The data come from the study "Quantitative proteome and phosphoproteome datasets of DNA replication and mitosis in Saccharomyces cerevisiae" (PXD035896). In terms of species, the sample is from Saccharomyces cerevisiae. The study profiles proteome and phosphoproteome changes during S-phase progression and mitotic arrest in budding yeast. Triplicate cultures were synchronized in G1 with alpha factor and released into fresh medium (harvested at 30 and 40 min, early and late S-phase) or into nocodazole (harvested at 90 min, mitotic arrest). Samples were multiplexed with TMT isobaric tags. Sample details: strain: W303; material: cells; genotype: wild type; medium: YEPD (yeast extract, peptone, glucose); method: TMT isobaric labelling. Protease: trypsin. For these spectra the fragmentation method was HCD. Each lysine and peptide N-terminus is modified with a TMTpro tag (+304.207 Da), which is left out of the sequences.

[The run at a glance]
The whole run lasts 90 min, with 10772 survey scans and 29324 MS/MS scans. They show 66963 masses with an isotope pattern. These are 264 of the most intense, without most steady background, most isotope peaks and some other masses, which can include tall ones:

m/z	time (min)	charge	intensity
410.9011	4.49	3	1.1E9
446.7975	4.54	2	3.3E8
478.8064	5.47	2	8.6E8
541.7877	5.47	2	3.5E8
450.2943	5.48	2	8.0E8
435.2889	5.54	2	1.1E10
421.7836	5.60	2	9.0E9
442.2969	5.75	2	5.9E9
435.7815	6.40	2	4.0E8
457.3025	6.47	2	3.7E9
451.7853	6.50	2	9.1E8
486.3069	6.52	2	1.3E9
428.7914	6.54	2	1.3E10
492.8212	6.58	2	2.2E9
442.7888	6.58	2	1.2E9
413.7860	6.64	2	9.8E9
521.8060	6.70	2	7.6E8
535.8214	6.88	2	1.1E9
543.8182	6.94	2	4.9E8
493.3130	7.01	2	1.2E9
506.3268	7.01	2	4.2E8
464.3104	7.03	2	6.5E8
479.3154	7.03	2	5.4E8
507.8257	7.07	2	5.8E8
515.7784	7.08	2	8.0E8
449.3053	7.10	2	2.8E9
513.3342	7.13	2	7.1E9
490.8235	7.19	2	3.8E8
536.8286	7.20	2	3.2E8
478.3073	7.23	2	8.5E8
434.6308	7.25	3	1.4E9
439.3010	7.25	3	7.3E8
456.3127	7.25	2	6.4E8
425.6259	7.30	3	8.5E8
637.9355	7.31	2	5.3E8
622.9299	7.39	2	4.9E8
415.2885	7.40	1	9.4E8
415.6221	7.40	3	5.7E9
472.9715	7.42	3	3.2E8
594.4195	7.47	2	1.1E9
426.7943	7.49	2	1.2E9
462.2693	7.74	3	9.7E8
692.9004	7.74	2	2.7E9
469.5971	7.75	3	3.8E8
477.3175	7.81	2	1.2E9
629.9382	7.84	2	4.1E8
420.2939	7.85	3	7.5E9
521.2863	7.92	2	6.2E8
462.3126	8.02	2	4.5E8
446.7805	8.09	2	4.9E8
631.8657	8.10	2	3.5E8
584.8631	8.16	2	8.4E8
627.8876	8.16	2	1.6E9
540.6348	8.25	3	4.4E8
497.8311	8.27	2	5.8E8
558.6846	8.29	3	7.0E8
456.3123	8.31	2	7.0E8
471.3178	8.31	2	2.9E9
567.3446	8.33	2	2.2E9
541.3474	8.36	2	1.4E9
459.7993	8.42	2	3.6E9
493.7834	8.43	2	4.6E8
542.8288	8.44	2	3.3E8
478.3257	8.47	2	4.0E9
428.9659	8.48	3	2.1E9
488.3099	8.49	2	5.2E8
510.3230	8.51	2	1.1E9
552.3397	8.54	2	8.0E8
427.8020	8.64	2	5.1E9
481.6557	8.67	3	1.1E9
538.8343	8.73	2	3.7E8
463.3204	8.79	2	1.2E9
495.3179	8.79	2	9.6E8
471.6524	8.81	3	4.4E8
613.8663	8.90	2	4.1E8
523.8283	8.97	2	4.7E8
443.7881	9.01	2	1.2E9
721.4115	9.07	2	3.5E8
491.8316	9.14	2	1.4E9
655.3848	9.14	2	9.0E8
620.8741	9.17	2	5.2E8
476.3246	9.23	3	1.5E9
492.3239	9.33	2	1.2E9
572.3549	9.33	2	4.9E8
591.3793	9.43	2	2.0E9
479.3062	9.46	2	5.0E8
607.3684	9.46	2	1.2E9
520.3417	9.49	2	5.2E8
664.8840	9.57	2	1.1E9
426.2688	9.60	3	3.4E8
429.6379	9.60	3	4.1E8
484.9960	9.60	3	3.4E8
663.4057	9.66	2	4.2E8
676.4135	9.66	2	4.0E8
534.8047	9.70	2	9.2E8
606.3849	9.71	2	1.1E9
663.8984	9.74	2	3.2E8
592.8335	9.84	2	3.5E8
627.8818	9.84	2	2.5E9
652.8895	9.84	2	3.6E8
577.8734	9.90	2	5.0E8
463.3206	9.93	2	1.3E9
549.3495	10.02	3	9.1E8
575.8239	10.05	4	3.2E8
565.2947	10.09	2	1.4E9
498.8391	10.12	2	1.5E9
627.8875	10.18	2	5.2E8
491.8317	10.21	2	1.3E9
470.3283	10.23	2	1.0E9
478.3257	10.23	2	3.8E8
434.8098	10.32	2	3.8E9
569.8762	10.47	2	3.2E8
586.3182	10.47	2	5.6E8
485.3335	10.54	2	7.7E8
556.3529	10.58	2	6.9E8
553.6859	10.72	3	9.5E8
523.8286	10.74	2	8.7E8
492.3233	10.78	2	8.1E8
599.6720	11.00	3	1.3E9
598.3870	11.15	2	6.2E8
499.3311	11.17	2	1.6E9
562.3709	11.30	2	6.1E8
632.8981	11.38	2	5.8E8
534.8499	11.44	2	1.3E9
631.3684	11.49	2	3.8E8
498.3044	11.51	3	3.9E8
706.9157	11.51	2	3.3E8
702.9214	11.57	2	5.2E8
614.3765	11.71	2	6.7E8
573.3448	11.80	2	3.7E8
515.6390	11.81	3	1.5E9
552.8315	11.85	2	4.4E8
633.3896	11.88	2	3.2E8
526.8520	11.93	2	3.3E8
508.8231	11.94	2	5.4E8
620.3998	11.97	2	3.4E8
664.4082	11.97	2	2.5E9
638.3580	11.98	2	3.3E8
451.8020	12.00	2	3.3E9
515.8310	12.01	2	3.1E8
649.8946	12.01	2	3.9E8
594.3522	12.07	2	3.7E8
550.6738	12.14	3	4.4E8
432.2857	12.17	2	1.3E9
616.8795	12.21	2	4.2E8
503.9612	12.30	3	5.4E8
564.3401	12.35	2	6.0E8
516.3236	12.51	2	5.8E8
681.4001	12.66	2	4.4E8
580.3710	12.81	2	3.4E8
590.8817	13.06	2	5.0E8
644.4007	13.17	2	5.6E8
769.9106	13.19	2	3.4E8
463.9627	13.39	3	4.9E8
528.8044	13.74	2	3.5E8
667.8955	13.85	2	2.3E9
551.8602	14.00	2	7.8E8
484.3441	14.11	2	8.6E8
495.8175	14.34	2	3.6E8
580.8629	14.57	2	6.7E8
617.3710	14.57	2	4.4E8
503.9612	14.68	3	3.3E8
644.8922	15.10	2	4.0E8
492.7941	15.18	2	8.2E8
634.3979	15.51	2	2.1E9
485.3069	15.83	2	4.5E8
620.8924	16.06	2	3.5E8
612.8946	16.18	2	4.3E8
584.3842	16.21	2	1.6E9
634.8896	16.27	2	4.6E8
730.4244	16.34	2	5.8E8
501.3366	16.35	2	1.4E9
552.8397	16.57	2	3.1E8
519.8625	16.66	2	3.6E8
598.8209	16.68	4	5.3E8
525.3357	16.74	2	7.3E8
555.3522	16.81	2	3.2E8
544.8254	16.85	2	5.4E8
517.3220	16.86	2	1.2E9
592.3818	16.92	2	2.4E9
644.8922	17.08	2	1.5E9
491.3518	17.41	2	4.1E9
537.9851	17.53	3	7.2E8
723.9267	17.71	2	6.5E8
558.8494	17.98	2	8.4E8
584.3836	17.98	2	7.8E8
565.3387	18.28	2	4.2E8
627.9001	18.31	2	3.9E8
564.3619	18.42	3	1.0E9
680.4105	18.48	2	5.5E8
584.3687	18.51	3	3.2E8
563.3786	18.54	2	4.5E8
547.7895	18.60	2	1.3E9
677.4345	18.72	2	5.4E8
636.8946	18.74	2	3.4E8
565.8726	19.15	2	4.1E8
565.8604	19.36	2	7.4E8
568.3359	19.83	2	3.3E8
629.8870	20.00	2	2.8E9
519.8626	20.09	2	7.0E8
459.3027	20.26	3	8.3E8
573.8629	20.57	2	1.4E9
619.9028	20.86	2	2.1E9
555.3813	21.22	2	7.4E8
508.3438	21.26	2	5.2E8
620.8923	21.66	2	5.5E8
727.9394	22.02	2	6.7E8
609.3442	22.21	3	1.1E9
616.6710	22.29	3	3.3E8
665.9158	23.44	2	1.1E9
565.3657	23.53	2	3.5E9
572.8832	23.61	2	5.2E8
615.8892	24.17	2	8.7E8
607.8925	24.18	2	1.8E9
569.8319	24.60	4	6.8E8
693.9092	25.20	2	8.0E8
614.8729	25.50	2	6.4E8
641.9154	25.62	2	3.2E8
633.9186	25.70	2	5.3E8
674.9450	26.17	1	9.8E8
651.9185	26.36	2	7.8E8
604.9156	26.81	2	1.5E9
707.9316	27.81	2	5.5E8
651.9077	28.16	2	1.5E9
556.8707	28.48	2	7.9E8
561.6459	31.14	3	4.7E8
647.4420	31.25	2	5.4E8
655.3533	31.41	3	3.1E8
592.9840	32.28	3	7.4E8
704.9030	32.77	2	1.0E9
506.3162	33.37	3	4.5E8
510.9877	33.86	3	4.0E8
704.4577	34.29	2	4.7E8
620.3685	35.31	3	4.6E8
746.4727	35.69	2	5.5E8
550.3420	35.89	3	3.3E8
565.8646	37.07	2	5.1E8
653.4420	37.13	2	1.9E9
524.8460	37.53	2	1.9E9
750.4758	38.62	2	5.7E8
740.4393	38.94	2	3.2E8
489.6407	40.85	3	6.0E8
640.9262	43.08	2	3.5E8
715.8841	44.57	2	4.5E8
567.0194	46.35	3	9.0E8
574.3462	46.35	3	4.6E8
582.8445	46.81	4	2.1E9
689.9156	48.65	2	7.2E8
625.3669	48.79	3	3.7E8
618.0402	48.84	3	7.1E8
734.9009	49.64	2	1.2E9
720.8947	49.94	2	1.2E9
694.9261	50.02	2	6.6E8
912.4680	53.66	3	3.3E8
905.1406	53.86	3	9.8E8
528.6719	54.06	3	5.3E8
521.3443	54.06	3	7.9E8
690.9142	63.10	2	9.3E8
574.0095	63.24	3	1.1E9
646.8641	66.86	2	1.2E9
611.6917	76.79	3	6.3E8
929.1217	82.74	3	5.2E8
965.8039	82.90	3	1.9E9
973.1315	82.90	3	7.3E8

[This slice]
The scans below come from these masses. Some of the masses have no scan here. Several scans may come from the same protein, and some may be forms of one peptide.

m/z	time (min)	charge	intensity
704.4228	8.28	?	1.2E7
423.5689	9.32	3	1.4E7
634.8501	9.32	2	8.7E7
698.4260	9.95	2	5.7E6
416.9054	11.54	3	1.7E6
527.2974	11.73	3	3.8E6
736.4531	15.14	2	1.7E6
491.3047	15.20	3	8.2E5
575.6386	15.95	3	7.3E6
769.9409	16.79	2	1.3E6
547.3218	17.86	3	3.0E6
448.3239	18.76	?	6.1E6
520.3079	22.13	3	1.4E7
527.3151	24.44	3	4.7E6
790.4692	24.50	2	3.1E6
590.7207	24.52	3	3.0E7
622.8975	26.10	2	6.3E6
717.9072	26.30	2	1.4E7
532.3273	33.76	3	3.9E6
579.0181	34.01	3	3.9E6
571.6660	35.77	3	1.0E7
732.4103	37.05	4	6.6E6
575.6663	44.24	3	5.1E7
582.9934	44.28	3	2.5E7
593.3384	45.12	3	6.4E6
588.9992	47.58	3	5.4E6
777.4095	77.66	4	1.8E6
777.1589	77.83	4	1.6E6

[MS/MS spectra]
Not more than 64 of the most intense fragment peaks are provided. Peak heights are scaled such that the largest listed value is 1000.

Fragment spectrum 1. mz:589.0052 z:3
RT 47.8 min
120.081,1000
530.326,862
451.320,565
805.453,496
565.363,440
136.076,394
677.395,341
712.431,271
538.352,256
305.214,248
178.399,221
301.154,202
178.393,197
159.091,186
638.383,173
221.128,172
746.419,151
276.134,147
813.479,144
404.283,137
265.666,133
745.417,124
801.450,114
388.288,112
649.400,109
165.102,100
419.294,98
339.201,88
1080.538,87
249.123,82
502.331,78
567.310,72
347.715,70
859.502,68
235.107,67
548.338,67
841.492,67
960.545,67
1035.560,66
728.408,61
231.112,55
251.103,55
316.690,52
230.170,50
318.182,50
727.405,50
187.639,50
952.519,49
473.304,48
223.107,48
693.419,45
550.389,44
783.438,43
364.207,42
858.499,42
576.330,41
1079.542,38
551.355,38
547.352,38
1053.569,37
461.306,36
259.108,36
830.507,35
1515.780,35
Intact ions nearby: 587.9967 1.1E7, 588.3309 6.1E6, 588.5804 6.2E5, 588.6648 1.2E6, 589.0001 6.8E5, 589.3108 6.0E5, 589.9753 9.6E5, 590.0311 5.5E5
First choice: PQFQFTFNK
Confidence: near certain
Labelled peaks: 120.081 is F immonium | 530.326 is b2+ | 451.320 is y1+ | 805.453 is b4+ | 565.363 is y2+ | 677.395 is b3+ | 712.431 is y3+ | 305.214 is tag ion | 221.128 is int(FT-CO) | 276.134 is int(QF) | 813.479 is y4+ | 649.400 is a3+ | 249.123 is int(FT) | 502.331 is a2+ | 548.338 is y2-NH3+ | 960.545 is y5+ | 1035.560 is b6-H2O+ | 231.112 is int(FT-H2O) | 952.519 is b5+ | 547.352 is y2-H2O+ | 1053.569 is b6+

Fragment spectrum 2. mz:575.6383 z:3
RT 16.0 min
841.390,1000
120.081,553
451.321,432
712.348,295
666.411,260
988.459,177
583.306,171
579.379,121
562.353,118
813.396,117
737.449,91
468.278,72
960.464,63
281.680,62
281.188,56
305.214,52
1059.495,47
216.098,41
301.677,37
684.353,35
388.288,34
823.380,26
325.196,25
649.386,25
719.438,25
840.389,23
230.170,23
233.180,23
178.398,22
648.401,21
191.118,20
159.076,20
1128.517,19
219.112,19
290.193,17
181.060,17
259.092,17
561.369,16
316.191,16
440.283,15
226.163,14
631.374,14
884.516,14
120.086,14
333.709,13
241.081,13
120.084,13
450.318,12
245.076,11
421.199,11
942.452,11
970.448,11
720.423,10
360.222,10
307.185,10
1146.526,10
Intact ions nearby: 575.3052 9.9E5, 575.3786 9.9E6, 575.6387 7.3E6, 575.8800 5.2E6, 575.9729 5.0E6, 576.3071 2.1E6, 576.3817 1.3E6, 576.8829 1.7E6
First choice: YDEEFASQK
Confidence: near certain
Labelled peaks: 841.390 is b4+ | 120.081 is F immonium | 451.321 is y1+ | 712.348 is b3+ | 666.411 is y3+ | 988.459 is b5+ | 583.306 is b2+ | 579.379 is y2+ | 562.353 is y2-NH3+ | 813.396 is a4+ | 737.449 is y4+ | 468.278 is b1+ | 960.464 is a5+ | 281.680 is y2-NH3++ | 305.214 is tag ion | 1059.495 is b6+ | 216.098 is int(SQ) | 684.353 is a3+ | 823.380 is b4-H2O+ | 325.196 is y3-NH3++ | 649.386 is y3-NH3+ | 719.438 is y4-H2O+ | 648.401 is y3-H2O+ | 191.118 is int(FA-CO) | 159.076 is int(AS) | 1128.517 is b7-H2O+ | 219.112 is int(FA) | 290.193 is y2++ | 259.092 is int(EE) | 561.369 is y2-H2O+ | 440.283 is a1+ | 226.163 is y1++ | 884.516 is y5+ | 333.709 is y3++ | 241.081 is int(EE-H2O) | 245.076 is int(DE) | 970.448 is b5-H2O+ | 720.423 is y4-NH3+ | 360.222 is y4-H2O++ | 1146.526 is b7+

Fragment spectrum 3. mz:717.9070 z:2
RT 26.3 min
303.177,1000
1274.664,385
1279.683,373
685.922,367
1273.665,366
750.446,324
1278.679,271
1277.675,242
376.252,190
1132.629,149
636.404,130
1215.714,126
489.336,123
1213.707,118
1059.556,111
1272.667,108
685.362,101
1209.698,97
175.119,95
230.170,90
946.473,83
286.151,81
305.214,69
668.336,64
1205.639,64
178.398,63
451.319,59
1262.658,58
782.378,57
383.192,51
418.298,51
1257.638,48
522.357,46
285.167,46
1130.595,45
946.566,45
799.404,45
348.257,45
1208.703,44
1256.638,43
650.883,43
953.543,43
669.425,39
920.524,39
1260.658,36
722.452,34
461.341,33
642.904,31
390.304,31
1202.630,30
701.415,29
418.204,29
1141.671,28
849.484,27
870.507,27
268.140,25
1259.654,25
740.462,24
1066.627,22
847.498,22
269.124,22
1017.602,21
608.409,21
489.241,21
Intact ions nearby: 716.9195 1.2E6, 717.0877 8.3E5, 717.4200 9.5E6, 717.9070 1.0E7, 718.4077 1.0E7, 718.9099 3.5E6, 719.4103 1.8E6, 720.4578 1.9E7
First choice: ALFNPVADQR
Confidence: near certain
Labelled peaks: 303.177 is y2+ | 750.446 is b4+ | 376.252 is b1+ | 1132.629 is b8+ | 636.404 is b3+ | 489.336 is b2+ | 1059.556 is y9+ | 685.362 is y6+ | 175.119 is y1+ | 946.473 is y8+ | 286.151 is y2-NH3+ | 305.214 is tag ion | 668.336 is y6-NH3+ | 782.378 is y7-NH3+ | 383.192 is int(PVAD) | 285.167 is y2-H2O+ | 946.566 is b6+ | 799.404 is y7+ | 348.257 is a1+ | 722.452 is a4+ | 461.341 is a2+ | 418.204 is y3+ | 847.498 is b5+ | 1017.602 is b7+ | 608.409 is a3+ | 489.241 is y4+

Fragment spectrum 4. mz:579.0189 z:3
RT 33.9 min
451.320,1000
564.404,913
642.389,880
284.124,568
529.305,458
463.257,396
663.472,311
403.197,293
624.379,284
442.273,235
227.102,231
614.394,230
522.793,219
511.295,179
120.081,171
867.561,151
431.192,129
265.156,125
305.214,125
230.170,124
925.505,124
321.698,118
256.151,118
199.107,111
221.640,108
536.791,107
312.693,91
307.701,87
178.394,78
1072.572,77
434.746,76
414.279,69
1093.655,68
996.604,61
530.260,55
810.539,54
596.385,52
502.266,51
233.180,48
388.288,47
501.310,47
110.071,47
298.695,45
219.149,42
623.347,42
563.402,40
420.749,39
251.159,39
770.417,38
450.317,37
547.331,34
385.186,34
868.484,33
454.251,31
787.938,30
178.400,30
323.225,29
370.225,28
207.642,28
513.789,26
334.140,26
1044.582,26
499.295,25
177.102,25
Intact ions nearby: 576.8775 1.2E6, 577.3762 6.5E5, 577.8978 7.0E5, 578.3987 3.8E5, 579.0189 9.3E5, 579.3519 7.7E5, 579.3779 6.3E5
First choice: HSLPEGFVLK
Confidence: near certain
Labelled peaks: 451.320 is y1+ | 564.404 is y2+ | 642.389 is b3+ | 284.124 is int(PEG) | 529.305 is b2+ | 463.257 is b6++ | 663.472 is y3+ | 624.379 is b3-H2O+ | 442.273 is b1+ | 227.102 is int(PE) | 614.394 is a3+ | 511.295 is b2-H2O+ | 120.081 is F immonium | 867.561 is y5+ | 431.192 is int(PEGF) | 265.156 is b2++ | 305.214 is tag ion | 925.505 is b6+ | 321.698 is b3++ | 256.151 is b2-H2O++ | 199.107 is int(PE-CO) | 221.640 is b1++ | 536.791 is b7++ | 312.693 is b3-H2O++ | 1072.572 is b7+ | 434.746 is b5++ | 414.279 is a1+ | 1093.655 is y7+ | 996.604 is y6+ | 530.260 is int(PEGFV) | 810.539 is y4+ | 501.310 is a2+ | 110.071 is H immonium | 547.331 is y7++ | 868.484 is b5+ | 454.251 is b6-H2O++ | 370.225 is b4++ | 334.140 is int(EGF) | 1044.582 is a7+

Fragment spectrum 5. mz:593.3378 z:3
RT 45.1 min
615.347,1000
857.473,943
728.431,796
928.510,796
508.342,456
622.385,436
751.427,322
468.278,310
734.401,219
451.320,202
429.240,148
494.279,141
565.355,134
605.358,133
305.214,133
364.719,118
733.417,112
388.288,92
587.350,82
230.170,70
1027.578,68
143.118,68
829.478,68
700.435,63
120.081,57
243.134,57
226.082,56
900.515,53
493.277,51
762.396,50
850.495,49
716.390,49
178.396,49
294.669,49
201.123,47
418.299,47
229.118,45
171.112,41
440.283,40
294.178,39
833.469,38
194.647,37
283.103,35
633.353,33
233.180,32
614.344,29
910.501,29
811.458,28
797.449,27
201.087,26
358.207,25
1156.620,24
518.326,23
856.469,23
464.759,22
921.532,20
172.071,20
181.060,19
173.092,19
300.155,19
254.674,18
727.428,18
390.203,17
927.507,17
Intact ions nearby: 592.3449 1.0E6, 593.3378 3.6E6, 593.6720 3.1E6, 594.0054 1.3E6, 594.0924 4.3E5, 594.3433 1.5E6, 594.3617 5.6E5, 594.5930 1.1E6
First choice: YFIEAVENGK
Confidence: near certain
Labelled peaks: 615.347 is b2+ | 857.473 is b4+ | 728.431 is b3+ | 928.510 is b5+ | 508.342 is y2+ | 622.385 is y3+ | 751.427 is y4+ | 468.278 is b1+ | 734.401 is y4-NH3+ | 451.320 is y1+ | 605.358 is y3-NH3+ | 305.214 is tag ion | 733.417 is y4-H2O+ | 587.350 is a2+ | 1027.578 is b6+ | 143.118 is int(AV-CO) | 829.478 is a4+ | 700.435 is a3+ | 120.081 is F immonium | 243.134 is int(IE) | 900.515 is a5+ | 850.495 is y5+ | 201.123 is int(VE-CO) | 229.118 is int(VE) | 171.112 is int(AV) | 440.283 is a1+ | 833.469 is y5-NH3+ | 910.501 is b5-H2O+ | 201.087 is int(EA) | 1156.620 is b7+ | 921.532 is y6+ | 172.071 is int(NG) | 173.092 is int(EA-CO) | 300.155 is int(EAV) | 254.674 is y2++ | 390.203 is int(FIE)

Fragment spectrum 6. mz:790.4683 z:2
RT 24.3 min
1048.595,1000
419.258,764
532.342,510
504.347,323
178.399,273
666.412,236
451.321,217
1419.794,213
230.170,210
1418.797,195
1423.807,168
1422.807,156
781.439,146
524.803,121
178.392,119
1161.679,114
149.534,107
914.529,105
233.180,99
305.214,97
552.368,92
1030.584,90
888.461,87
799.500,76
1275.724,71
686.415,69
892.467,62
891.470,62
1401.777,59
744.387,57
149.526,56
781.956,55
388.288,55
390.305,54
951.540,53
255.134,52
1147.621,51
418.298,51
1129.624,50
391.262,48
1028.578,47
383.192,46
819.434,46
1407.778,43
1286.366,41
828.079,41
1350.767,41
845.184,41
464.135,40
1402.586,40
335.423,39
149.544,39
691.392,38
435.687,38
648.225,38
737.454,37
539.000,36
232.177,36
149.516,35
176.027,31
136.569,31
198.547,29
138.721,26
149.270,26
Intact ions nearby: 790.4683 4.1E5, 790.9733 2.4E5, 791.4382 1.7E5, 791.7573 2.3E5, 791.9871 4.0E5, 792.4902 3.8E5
First choice: NIPGLDNTK
Confidence: near certain
Labelled peaks: 1048.595 is y7+ | 419.258 is b1+ | 532.342 is b2+ | 504.347 is a2+ | 666.412 is y3+ | 451.321 is y1+ | 781.439 is y4+ | 524.803 is y7++ | 1161.679 is y8+ | 914.529 is b6+ | 305.214 is tag ion | 552.368 is y2+ | 1030.584 is y7-H2O+ | 799.500 is b5+ | 686.415 is b4+ | 781.956 is precursor-NH3++ | 951.540 is y6+ | 1129.624 is b8+ | 391.262 is a1+ | 1028.578 is b7+ | 383.192 is int(PGLD)

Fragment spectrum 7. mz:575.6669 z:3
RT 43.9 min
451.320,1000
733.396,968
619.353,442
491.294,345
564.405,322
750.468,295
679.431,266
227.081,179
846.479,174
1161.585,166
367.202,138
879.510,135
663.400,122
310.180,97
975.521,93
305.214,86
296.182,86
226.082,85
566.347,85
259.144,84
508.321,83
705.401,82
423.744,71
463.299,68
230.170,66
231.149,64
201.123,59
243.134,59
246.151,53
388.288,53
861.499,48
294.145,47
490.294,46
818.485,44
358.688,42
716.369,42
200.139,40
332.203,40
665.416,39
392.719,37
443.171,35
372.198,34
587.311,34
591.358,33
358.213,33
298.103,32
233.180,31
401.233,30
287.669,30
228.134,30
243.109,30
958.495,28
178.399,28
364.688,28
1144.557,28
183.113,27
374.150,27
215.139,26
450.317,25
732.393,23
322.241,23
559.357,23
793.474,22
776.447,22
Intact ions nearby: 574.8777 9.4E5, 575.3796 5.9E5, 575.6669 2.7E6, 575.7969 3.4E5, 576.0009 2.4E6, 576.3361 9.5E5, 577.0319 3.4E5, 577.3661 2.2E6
First choice: WQNLEADIK
Confidence: near certain
Labelled peaks: 451.320 is y1+ | 733.396 is b3+ | 619.353 is b2+ | 491.294 is b1+ | 564.405 is y2+ | 750.468 is y4+ | 679.431 is y3+ | 846.479 is b4+ | 1161.585 is b7+ | 879.510 is y5+ | 975.521 is b5+ | 305.214 is tag ion | 705.401 is a3+ | 463.299 is a1+ | 243.134 is int(LE) | 861.499 is y5-H2O+ | 818.485 is a4+ | 716.369 is b3-NH3+ | 200.139 is int(NL-CO) | 591.358 is a2+ | 228.134 is int(NL) | 243.109 is int(QN) | 958.495 is b5-NH3+ | 1144.557 is b7-NH3+ | 215.139 is int(LE-CO)

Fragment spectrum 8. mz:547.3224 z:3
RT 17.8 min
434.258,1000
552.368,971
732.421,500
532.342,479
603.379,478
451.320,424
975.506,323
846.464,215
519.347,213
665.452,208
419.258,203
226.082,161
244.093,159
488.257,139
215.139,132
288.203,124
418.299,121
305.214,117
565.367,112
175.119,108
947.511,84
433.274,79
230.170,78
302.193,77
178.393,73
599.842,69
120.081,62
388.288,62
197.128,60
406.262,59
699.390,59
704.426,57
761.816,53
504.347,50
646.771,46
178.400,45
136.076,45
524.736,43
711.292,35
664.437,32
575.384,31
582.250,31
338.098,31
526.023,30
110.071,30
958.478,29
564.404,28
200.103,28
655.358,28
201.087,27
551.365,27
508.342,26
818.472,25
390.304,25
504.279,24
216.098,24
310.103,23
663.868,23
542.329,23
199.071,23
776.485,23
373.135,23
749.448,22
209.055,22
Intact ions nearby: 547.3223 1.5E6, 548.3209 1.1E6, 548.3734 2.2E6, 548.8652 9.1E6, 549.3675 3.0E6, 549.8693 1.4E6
First choice: NLAENEITK
Confidence: near certain
Labelled peaks: 552.368 is y2+ | 732.421 is b4+ | 532.342 is b2+ | 603.379 is b3+ | 451.320 is y1+ | 975.506 is b6+ | 846.464 is b5+ | 665.452 is y3+ | 419.258 is b1+ | 226.082 is int(EN-H2O) | 244.093 is int(EN) | 215.139 is int(IT) | 305.214 is tag ion | 947.511 is a6+ | 197.128 is int(IT-H2O) | 704.426 is a4+ | 504.347 is a2+ | 575.384 is a3+ | 958.478 is b6-NH3+ | 201.087 is int(AE) | 818.472 is a5+ | 216.098 is int(EN-CO) | 776.485 is y4-H2O+ | 373.135 is int(ENE)

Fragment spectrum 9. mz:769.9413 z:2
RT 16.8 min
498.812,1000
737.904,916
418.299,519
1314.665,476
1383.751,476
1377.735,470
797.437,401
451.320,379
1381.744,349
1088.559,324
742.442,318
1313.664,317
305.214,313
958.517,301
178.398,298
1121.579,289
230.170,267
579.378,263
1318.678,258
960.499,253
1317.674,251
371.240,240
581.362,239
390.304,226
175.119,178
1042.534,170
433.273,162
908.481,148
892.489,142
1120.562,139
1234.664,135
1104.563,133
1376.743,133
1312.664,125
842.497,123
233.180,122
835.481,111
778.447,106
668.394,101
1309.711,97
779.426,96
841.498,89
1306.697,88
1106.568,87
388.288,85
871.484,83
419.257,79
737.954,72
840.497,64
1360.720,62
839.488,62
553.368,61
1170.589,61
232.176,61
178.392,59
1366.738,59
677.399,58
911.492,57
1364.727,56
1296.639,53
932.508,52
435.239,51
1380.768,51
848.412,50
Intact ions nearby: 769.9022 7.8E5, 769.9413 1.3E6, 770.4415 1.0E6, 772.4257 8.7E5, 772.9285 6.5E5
First choice: LYSEYQK
Confidence: near certain
Labelled peaks: 418.299 is b1+ | 797.437 is b4+ | 451.320 is y1+ | 1088.559 is b6+ | 742.442 is y3+ | 305.214 is tag ion | 958.517 is y5+ | 1121.579 is y6+ | 579.378 is y2+ | 960.499 is b5+ | 581.362 is b2+ | 390.304 is a1+ | 1104.563 is y6-NH3+ | 668.394 is b3+ | 779.426 is b4-H2O+ | 871.484 is y4+ | 553.368 is a2+ | 932.508 is a5+

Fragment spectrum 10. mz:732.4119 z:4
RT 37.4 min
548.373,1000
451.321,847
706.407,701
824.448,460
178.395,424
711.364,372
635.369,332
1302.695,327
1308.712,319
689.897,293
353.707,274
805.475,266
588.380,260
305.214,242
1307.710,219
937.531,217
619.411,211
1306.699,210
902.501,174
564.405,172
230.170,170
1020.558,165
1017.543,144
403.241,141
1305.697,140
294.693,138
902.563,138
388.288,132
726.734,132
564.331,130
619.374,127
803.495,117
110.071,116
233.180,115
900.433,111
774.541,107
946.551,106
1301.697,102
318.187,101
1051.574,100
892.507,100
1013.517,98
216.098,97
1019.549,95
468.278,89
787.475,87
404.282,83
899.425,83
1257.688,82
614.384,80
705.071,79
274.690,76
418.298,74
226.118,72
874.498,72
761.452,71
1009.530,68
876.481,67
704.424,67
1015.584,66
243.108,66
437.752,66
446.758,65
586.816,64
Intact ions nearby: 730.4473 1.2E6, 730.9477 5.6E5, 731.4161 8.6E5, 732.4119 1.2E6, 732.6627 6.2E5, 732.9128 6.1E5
First choice: no reliable match
A peptide near this m/z would explain some peaks: YENIINQIDAQHK (3+, m/z 732.08): 451.321 is y1+ | 588.380 is y2+ | 711.364 is b3+ | 787.475 is y4+ | 824.448 is b4+ | 902.501 is y5+ | 937.531 is b5+ | 1015.584 is y6+ | 1051.574 is b6+ | 1257.688 is y8+

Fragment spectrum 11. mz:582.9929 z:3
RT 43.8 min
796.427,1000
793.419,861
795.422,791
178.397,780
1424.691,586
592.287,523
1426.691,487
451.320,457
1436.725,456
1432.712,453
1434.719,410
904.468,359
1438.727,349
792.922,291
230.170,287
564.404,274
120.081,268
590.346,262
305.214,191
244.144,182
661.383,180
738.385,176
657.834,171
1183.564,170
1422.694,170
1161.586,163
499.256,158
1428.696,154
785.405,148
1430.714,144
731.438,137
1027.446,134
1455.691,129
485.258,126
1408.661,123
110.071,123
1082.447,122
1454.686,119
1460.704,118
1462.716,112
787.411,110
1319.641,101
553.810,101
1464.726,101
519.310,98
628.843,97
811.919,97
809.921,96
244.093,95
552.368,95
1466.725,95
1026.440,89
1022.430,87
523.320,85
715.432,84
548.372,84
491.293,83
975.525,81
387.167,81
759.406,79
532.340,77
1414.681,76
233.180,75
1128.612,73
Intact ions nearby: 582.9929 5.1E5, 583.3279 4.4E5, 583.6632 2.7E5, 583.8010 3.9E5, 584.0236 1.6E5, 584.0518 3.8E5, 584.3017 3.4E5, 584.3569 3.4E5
First choice: WQNLEADIK plus a sodium ion in place of a proton (+21.982 Da), site not determined
Confidence: toss-up
Labelled peaks: 451.320 is y1+ | 564.404 is y2+ | 305.214 is tag ion | 1183.564 is b7+ | 628.843 is y8++ | 491.293 is b1+ | 1128.612 is y7+

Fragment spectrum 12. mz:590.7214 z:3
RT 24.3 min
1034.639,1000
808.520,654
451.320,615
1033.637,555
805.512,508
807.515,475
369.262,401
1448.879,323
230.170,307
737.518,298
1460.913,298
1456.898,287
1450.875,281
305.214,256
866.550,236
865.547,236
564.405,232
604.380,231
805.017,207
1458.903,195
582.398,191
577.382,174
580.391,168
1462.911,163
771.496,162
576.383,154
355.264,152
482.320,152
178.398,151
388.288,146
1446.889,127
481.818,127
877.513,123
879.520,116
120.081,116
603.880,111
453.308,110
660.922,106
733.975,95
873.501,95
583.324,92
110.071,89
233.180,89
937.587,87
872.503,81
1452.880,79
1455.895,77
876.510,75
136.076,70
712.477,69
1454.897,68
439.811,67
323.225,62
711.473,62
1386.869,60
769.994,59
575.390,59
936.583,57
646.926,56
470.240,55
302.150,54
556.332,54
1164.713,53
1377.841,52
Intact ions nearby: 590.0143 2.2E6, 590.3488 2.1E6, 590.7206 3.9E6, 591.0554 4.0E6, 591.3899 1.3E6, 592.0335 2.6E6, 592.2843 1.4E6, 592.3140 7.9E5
First choice: KPAGPFIK
Confidence: near certain
Labelled peaks: 808.520 is y4+ | 451.320 is y1+ | 1033.637 is y7+ | 369.262 is b1++ | 737.518 is b1+ | 305.214 is tag ion | 866.550 is y5+ isotope | 865.547 is y5+ | 564.405 is y2+ | 482.320 is b4++ isotope | 481.818 is b4++ | 120.081 is F immonium | 603.880 is b6++ | 453.308 is b3++ | 583.324 is int(PAGPFI) | 711.473 is y3+ | 936.583 is y6+ | 470.240 is int(PAGPF) | 302.150 is int(GPF)

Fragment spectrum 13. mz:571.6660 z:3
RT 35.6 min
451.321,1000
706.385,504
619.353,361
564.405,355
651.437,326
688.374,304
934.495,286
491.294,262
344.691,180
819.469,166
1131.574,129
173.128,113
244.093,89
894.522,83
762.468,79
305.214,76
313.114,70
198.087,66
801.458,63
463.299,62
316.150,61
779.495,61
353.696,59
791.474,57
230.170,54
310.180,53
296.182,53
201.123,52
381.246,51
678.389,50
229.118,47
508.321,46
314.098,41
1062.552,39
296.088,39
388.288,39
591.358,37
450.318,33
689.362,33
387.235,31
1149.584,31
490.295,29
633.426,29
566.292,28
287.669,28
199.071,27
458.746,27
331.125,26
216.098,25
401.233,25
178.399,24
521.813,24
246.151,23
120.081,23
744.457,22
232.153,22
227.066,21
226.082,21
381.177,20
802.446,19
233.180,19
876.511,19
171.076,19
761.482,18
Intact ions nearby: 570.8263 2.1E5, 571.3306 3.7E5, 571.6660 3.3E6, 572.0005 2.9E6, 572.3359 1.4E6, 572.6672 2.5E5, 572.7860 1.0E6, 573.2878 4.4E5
First choice: WQSLDQSIK
Confidence: near certain
Labelled peaks: 451.321 is y1+ | 706.385 is b3+ | 619.353 is b2+ | 564.405 is y2+ | 651.437 is y3+ | 688.374 is b3-H2O+ | 934.495 is b5+ | 491.294 is b1+ | 819.469 is b4+ | 1131.574 is b7-H2O+ | 173.128 is int(SL-CO) | 244.093 is int(DQ) | 894.522 is y5+ | 762.468 is y4-NH3+ | 305.214 is tag ion | 313.114 is int(DQS-H2O) | 198.087 is int(QS-H2O) | 801.458 is b4-H2O+ | 463.299 is a1+ | 316.150 is int(SLD) | 779.495 is y4+ | 791.474 is a4+ | 201.123 is int(SL) | 381.246 is y4-H2O++ | 678.389 is a3+ | 229.118 is int(LD) | 1062.552 is b6+ | 591.358 is a2+ | 689.362 is b3-NH3+ | 1149.584 is b7+ | 633.426 is y3-H2O+ | 331.125 is int(DQS) | 216.098 is int(QS) | 802.446 is b4-NH3+ | 876.511 is y5-H2O+ | 761.482 is y4-H2O+

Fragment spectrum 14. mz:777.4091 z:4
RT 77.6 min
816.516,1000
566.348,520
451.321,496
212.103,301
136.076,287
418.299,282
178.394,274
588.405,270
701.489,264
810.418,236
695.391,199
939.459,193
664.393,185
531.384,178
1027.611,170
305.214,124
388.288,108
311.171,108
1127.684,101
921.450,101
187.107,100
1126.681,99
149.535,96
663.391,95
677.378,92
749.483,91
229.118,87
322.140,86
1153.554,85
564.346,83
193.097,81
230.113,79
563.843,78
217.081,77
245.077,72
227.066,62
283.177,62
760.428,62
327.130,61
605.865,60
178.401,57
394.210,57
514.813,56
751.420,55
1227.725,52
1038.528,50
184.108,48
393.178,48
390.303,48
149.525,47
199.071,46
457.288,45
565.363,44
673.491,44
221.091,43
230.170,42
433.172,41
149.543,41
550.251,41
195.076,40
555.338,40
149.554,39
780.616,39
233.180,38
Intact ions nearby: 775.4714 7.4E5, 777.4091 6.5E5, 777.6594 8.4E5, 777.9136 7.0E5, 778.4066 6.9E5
First choice: ILGIDPNVTQYTGYLDVEDEDK as its M+1 isotope
Confidence: near certain
Labelled peaks: 816.516 is b5+ | 566.348 is y2+ | 451.321 is y1+ | 212.103 is int(PN) | 136.076 is Y immonium | 418.299 is b1+ | 588.405 is b3+ | 701.489 is b4+ | 810.418 is y4+ | 695.391 is y3+ | 939.459 is y5+ | 531.384 is b2+ | 1027.611 is b7+ | 305.214 is tag ion | 311.171 is int(PNV) | 1127.684 is b8+ isotope | 921.450 is y5-H2O+ | 1126.681 is b8+ | 677.378 is y3-H2O+ | 229.118 is int(ID) | 322.140 is int(YTG) | 1153.554 is y7+ | 193.097 is int(GY-CO) | 230.113 is int(TQ) | 217.081 is int(ED-CO) | 245.077 is int(ED) | 227.066 is int(ED-H2O) | 327.130 is int(DPN) | 1227.725 is b9+ | 1038.528 is y6+ | 184.108 is int(PN-CO) | 393.178 is int(TQY) | 390.303 is a1+ | 673.491 is a4+ | 221.091 is int(GY)

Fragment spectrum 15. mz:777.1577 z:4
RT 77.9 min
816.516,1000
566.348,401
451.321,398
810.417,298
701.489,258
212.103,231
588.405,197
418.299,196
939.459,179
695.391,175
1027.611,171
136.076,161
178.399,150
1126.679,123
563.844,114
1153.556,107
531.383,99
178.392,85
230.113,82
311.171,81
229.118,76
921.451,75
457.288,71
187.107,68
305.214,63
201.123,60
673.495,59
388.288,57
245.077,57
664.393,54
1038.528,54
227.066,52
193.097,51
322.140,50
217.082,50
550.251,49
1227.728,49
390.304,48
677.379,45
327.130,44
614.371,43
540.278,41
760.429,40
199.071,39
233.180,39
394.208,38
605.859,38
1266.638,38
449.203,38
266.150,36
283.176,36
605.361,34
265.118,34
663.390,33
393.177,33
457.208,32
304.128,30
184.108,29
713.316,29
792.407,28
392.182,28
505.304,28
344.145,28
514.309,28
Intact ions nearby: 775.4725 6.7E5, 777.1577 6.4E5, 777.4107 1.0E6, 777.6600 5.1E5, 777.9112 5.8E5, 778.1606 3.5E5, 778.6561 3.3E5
First choice: ILGIDPNVTQYTGYLDVEDEDK
Confidence: near certain
Labelled peaks: 816.516 is b5+ | 566.348 is y2+ | 451.321 is y1+ | 810.417 is y4+ | 701.489 is b4+ | 212.103 is int(PN) | 588.405 is b3+ | 418.299 is b1+ | 939.459 is y5+ | 695.391 is y3+ | 1027.611 is b7+ | 136.076 is Y immonium | 1126.679 is b8+ | 1153.556 is y7+ | 531.383 is b2+ | 230.113 is int(TQ) | 311.171 is int(PNV) | 229.118 is int(ID) | 921.451 is y5-H2O+ | 305.214 is tag ion | 201.123 is int(VT) | 673.495 is a4+ | 245.077 is int(ED) | 1038.528 is y6+ | 227.066 is int(ED-H2O) | 322.140 is int(YTG) | 217.082 is int(ED-CO) | 1227.728 is b9+ | 390.304 is a1+ | 677.379 is y3-H2O+ | 327.130 is int(DPN) | 540.278 is int(PNVTQ) | 1266.638 is y8+ | 449.203 is int(GYLD) | 265.118 is int(YT) | 393.177 is int(TQY) | 304.128 is int(YTG-H2O) | 184.108 is int(PN-CO) | 792.407 is y4-H2O+ | 392.182 is int(YLD) | 344.145 is int(DVE)

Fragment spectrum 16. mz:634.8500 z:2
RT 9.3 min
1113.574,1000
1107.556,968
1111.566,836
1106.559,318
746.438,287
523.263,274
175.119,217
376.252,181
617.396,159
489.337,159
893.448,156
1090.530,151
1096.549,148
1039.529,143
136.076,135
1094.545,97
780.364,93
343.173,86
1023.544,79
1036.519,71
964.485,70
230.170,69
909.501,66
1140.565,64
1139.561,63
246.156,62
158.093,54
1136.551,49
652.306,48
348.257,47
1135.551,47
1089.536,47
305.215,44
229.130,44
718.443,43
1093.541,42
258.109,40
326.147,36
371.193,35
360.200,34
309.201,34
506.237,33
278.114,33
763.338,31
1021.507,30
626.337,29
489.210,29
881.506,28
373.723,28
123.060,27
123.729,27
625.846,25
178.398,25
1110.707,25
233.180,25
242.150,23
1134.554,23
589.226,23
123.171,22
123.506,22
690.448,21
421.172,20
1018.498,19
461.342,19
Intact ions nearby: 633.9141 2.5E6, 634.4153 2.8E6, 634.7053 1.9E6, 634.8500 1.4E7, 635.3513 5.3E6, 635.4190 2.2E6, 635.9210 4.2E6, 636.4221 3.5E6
First choice: AIQEYNAR
Confidence: near certain
Labelled peaks: 746.438 is b4+ | 523.263 is y4+ | 175.119 is y1+ | 376.252 is b1+ | 617.396 is b3+ | 489.337 is b2+ | 893.448 is y7+ | 136.076 is Y immonium | 780.364 is y6+ | 343.173 is y3-NH3+ | 1023.544 is b6+ | 909.501 is b5+ | 246.156 is y2+ | 158.093 is y1-NH3+ | 652.306 is y5+ | 348.257 is a1+ | 305.215 is tag ion | 229.130 is y2-NH3+ | 718.443 is a4+ | 371.193 is int(IQE) | 360.200 is y3+ | 506.237 is y4-NH3+ | 763.338 is y6-NH3+ | 626.337 is precursor-NH3++ | 881.506 is a5+ | 625.846 is precursor-H2O++ | 421.172 is int(QEY) | 461.342 is a2+

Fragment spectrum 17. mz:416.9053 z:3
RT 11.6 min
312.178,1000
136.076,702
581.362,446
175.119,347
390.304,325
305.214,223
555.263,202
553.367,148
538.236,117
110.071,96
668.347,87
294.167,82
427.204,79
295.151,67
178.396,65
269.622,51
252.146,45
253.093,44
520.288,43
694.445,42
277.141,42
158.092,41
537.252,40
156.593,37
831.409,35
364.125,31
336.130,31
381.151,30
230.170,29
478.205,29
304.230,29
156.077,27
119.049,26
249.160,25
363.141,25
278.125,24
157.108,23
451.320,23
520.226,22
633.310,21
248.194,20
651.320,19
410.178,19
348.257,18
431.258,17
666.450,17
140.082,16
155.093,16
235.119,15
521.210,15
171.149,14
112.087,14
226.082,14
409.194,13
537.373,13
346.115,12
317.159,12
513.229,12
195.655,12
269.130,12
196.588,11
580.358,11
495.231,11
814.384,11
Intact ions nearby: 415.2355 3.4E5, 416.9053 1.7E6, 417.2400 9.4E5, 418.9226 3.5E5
First choice: LYLQDHR
Confidence: near certain
Labelled peaks: 312.178 is y2+ | 136.076 is Y immonium | 581.362 is b2+ | 175.119 is y1+ | 390.304 is a1+ | 305.214 is tag ion | 555.263 is y4+ | 553.367 is a2+ | 538.236 is y4-NH3+ | 110.071 is H immonium | 668.347 is y5+ | 294.167 is y2-H2O+ | 427.204 is y3+ | 295.151 is y2-NH3+ | 269.622 is y4-NH3++ | 253.093 is int(DH) | 694.445 is b3+ | 158.092 is y1-NH3+ | 537.252 is y4-H2O+ | 156.593 is y2++ | 831.409 is y6+ | 381.151 is int(QDH) | 157.108 is y1-H2O+ | 651.320 is y5-NH3+ | 410.178 is y3-NH3+ | 666.450 is a3+ | 112.087 is R-NH3 immonium | 409.194 is y3-H2O+ | 269.130 is y4-H2O++ | 814.384 is y6-NH3+

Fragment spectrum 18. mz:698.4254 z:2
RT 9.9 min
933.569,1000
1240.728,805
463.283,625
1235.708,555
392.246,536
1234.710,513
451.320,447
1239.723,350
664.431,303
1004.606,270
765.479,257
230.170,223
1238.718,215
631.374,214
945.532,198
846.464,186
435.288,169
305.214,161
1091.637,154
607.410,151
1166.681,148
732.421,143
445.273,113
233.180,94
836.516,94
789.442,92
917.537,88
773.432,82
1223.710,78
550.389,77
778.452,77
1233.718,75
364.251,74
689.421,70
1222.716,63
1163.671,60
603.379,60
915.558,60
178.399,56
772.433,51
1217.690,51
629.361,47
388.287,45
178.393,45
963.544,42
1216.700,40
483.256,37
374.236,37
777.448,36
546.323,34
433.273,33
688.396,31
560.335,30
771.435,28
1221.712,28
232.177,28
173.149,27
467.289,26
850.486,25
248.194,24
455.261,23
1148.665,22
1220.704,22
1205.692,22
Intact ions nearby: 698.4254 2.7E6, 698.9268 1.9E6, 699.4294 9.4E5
First choice: GTPATGGVK
Confidence: toss-up
Lower-ranked matches: GTPATGVGK [long shot]
The order of two neighbouring residues is in doubt.
Labelled peaks for the first candidate: 933.569 is y7+ | 463.283 is b2+ | 451.320 is y1+ | 664.431 is y4+ | 765.479 is y5+ | 631.374 is b4+ | 945.532 is b8+ | 846.464 is b7+ | 435.288 is a2+ | 305.214 is tag ion | 607.410 is y3+ | 732.421 is b5+ | 445.273 is b2-H2O+ | 836.516 is y6+ | 789.442 is b6+ | 917.537 is a8+ | 550.389 is y2+ | 689.421 is precursor-H2O++ | 603.379 is a4+ | 915.558 is y7-H2O+ | 483.256 is int(PATGGV) | 374.236 is y5-H2O++ | 560.335 is b3+ | 771.435 is b6-H2O+ | 467.289 is y7++

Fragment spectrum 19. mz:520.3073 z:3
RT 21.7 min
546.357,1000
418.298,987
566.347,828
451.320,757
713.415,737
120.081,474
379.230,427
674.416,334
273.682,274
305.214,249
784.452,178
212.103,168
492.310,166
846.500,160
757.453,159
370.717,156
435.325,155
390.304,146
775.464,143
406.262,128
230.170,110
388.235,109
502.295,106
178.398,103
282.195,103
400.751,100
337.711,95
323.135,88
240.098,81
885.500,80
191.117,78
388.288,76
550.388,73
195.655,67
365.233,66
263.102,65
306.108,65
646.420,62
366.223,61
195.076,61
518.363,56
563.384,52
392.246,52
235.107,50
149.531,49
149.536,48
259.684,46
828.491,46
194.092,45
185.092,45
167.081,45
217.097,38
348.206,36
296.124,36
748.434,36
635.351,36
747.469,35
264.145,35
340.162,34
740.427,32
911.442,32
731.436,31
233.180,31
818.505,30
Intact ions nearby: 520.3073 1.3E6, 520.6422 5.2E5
First choice: LQQTAFDK
Confidence: near certain
Labelled peaks: 546.357 is b2+ | 418.298 is b1+ | 566.347 is y2+ | 451.320 is y1+ | 713.415 is y3+ | 120.081 is F immonium | 674.416 is b3+ | 305.214 is tag ion | 784.452 is y4+ | 846.500 is b5+ | 757.453 is b4-H2O+ | 390.304 is a1+ | 775.464 is b4+ | 885.500 is y5+ | 263.102 is int(FD) | 646.420 is a3+ | 518.363 is a2+ | 235.107 is int(FD-CO) | 828.491 is b5-H2O+ | 348.206 is y3-H2O++ | 747.469 is a4+ | 818.505 is a5+

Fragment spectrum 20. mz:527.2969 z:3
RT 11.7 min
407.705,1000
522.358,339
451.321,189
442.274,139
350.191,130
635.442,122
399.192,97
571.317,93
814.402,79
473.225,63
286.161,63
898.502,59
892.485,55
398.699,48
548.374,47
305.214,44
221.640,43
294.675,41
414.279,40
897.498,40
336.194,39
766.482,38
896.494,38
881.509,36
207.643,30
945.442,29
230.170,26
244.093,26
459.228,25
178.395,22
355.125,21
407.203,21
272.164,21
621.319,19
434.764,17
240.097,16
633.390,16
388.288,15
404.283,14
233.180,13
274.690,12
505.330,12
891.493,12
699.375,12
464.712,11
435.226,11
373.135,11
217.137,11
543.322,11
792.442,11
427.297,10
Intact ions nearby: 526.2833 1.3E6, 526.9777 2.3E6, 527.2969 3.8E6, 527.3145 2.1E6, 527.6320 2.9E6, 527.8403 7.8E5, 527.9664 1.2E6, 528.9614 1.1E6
First choice: HEQDMLAK
Confidence: near certain
Labelled peaks: 407.705 is b4++ | 522.358 is y2+ | 451.321 is y1+ | 442.274 is b1+ | 350.191 is b3++ | 635.442 is y3+ | 399.192 is b4-NH3++ | 571.317 is b2+ | 814.402 is b4+ | 473.225 is b5++ | 286.161 is b2++ | 398.699 is b4-H2O++ | 305.214 is tag ion | 221.640 is b1++ | 414.279 is a1+ | 766.482 is y4+ | 881.509 is y5+ | 945.442 is b5+ | 244.093 is int(QD) | 355.125 is int(EQD-H2O) | 505.330 is y2-NH3+ | 699.375 is b3+ | 464.712 is b5-NH3++ | 373.135 is int(EQD) | 543.322 is a2+

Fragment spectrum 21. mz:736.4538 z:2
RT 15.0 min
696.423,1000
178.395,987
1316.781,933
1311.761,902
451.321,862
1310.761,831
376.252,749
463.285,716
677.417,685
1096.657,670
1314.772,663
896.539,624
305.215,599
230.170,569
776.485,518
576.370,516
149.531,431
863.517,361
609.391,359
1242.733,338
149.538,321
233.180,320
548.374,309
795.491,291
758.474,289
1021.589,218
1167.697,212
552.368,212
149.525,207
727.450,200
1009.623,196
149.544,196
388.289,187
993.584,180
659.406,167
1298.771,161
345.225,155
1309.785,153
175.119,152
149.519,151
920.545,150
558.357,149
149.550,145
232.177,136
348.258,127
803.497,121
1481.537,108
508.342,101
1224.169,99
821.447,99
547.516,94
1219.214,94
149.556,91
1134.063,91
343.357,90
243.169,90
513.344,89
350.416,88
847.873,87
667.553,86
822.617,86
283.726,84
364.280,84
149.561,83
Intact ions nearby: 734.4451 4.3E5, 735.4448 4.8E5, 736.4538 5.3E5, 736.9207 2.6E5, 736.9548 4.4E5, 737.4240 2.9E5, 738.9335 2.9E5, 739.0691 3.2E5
First choice: ASITVSGTK
Confidence: near certain
Labelled peaks: 696.423 is y4+ | 451.321 is y1+ | 376.252 is b1+ | 463.285 is b2+ | 677.417 is b4+ | 1096.657 is y8+ | 896.539 is y6+ | 305.215 is tag ion | 776.485 is b5+ | 576.370 is b3+ | 863.517 is b6+ | 609.391 is y3+ | 548.374 is a3+ | 795.491 is y5+ | 758.474 is b5-H2O+ | 1021.589 is b8+ | 552.368 is y2+ | 727.450 is precursor-H2O++ | 1009.623 is y7+ | 659.406 is b4-H2O+ | 920.545 is b7+ | 558.357 is b3-H2O+ | 348.258 is a1+

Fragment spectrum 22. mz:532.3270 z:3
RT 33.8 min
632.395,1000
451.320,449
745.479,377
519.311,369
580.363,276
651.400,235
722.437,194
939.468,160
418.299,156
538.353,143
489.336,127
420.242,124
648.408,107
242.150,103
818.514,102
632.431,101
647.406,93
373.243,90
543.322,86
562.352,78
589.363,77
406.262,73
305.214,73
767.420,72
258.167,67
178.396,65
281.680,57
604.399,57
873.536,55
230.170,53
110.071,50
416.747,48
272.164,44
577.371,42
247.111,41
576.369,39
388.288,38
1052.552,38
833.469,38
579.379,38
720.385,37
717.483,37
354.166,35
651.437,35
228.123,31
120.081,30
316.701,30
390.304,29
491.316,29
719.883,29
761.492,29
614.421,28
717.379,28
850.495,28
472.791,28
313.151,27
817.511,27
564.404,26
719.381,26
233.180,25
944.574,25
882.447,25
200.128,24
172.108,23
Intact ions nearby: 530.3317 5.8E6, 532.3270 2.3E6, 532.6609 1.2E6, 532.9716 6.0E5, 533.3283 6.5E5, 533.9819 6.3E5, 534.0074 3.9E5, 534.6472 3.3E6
First choice: DVLLQAAEK
Confidence: near certain
Labelled peaks: 632.395 is b3+ | 451.320 is y1+ | 745.479 is b4+ | 519.311 is b2+ | 580.363 is y2+ | 651.400 is y3+ | 722.437 is y4+ | 420.242 is b1+ | 242.150 is int(LQ) | 562.352 is y2-H2O+ | 305.214 is tag ion | 281.680 is y2-H2O++ | 604.399 is a3+ | 873.536 is b5+ | 416.747 is y5-H2O++ | 833.469 is y5-NH3+ | 717.483 is a4+ | 491.316 is a2+ | 850.495 is y5+ | 944.574 is b6+

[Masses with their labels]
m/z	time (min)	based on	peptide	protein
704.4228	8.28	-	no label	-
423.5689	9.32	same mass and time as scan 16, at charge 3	AIQEYNAR	ABF2
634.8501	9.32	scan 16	AIQEYNAR	ABF2
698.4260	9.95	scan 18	GTPATGGVK (uncertain)	-
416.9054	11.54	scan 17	LYLQDHR	ABF2
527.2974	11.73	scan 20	HEQDMLAK	GLC8
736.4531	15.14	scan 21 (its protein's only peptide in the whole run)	ASITVSGTK	SRO9 (rests on one peptide)
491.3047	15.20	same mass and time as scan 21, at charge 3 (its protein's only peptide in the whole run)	ASITVSGTK	SRO9 (rests on one peptide)
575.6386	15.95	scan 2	YDEEFASQK	PRC1
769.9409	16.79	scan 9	LYSEYQK	ABF2
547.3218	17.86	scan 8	NLAENEITK	GLC8
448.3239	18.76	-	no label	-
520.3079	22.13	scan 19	LQQTAFDK	TMA19
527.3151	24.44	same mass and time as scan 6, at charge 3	NIPGLDNTK	GLC8
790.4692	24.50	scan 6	NIPGLDNTK	GLC8
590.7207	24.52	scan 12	KPAGPFIK	ABF2
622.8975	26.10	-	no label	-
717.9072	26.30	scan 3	ALFNPVADQR	TMA46
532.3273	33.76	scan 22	DVLLQAAEK	PRC1
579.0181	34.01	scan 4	HSLPEGFVLK	TMA46
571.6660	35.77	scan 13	WQSLDQSIK	ABF2
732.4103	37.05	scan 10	no label	-
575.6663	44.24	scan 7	WQNLEADIK	ABF2
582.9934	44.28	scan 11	WQNLEADIK + a sodium ion in place of a proton (+21.982 Da) (site open) (only a guess)	ABF2, if the peptide is right
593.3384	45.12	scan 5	YFIEAVENGK	TMA46
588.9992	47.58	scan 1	PQFQFTFNK	TFS1
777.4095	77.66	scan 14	ILGIDPNVTQYTGYLDVEDEDK as its M+1 isotope	PRC1
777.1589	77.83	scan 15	ILGIDPNVTQYTGYLDVEDEDK	PRC1

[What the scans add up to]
- Scans 2, 14, 15 and 22: 3 peptides of Carboxypeptidase Y (PRC1, P00729). These scans cover residues 32-40, 118-139 and 468-476 of its 532 residues.
- Scans 3, 4 and 5: 3 peptides of Translation machinery-associated protein 46 (TMA46, Q12000). These scans cover residues 72-81, 166-175 and 193-202 of its 345 residues.
- Scans 6, 8 and 20: 3 peptides of Protein GLC8 (GLC8, P41818). These scans cover residues 47-55, 77-84 and 97-105 of its 229 residues.
- Scans 7, 9, 12, 13, 16 and 17: 6 peptides of ARS-binding factor 2, mitochondrial (ABF2, Q02486). These scans cover residues 52-58, 81-89, 99-105, 118-125, 154-162 and 172-179 of its 183 residues. Scan 11 may belong here too.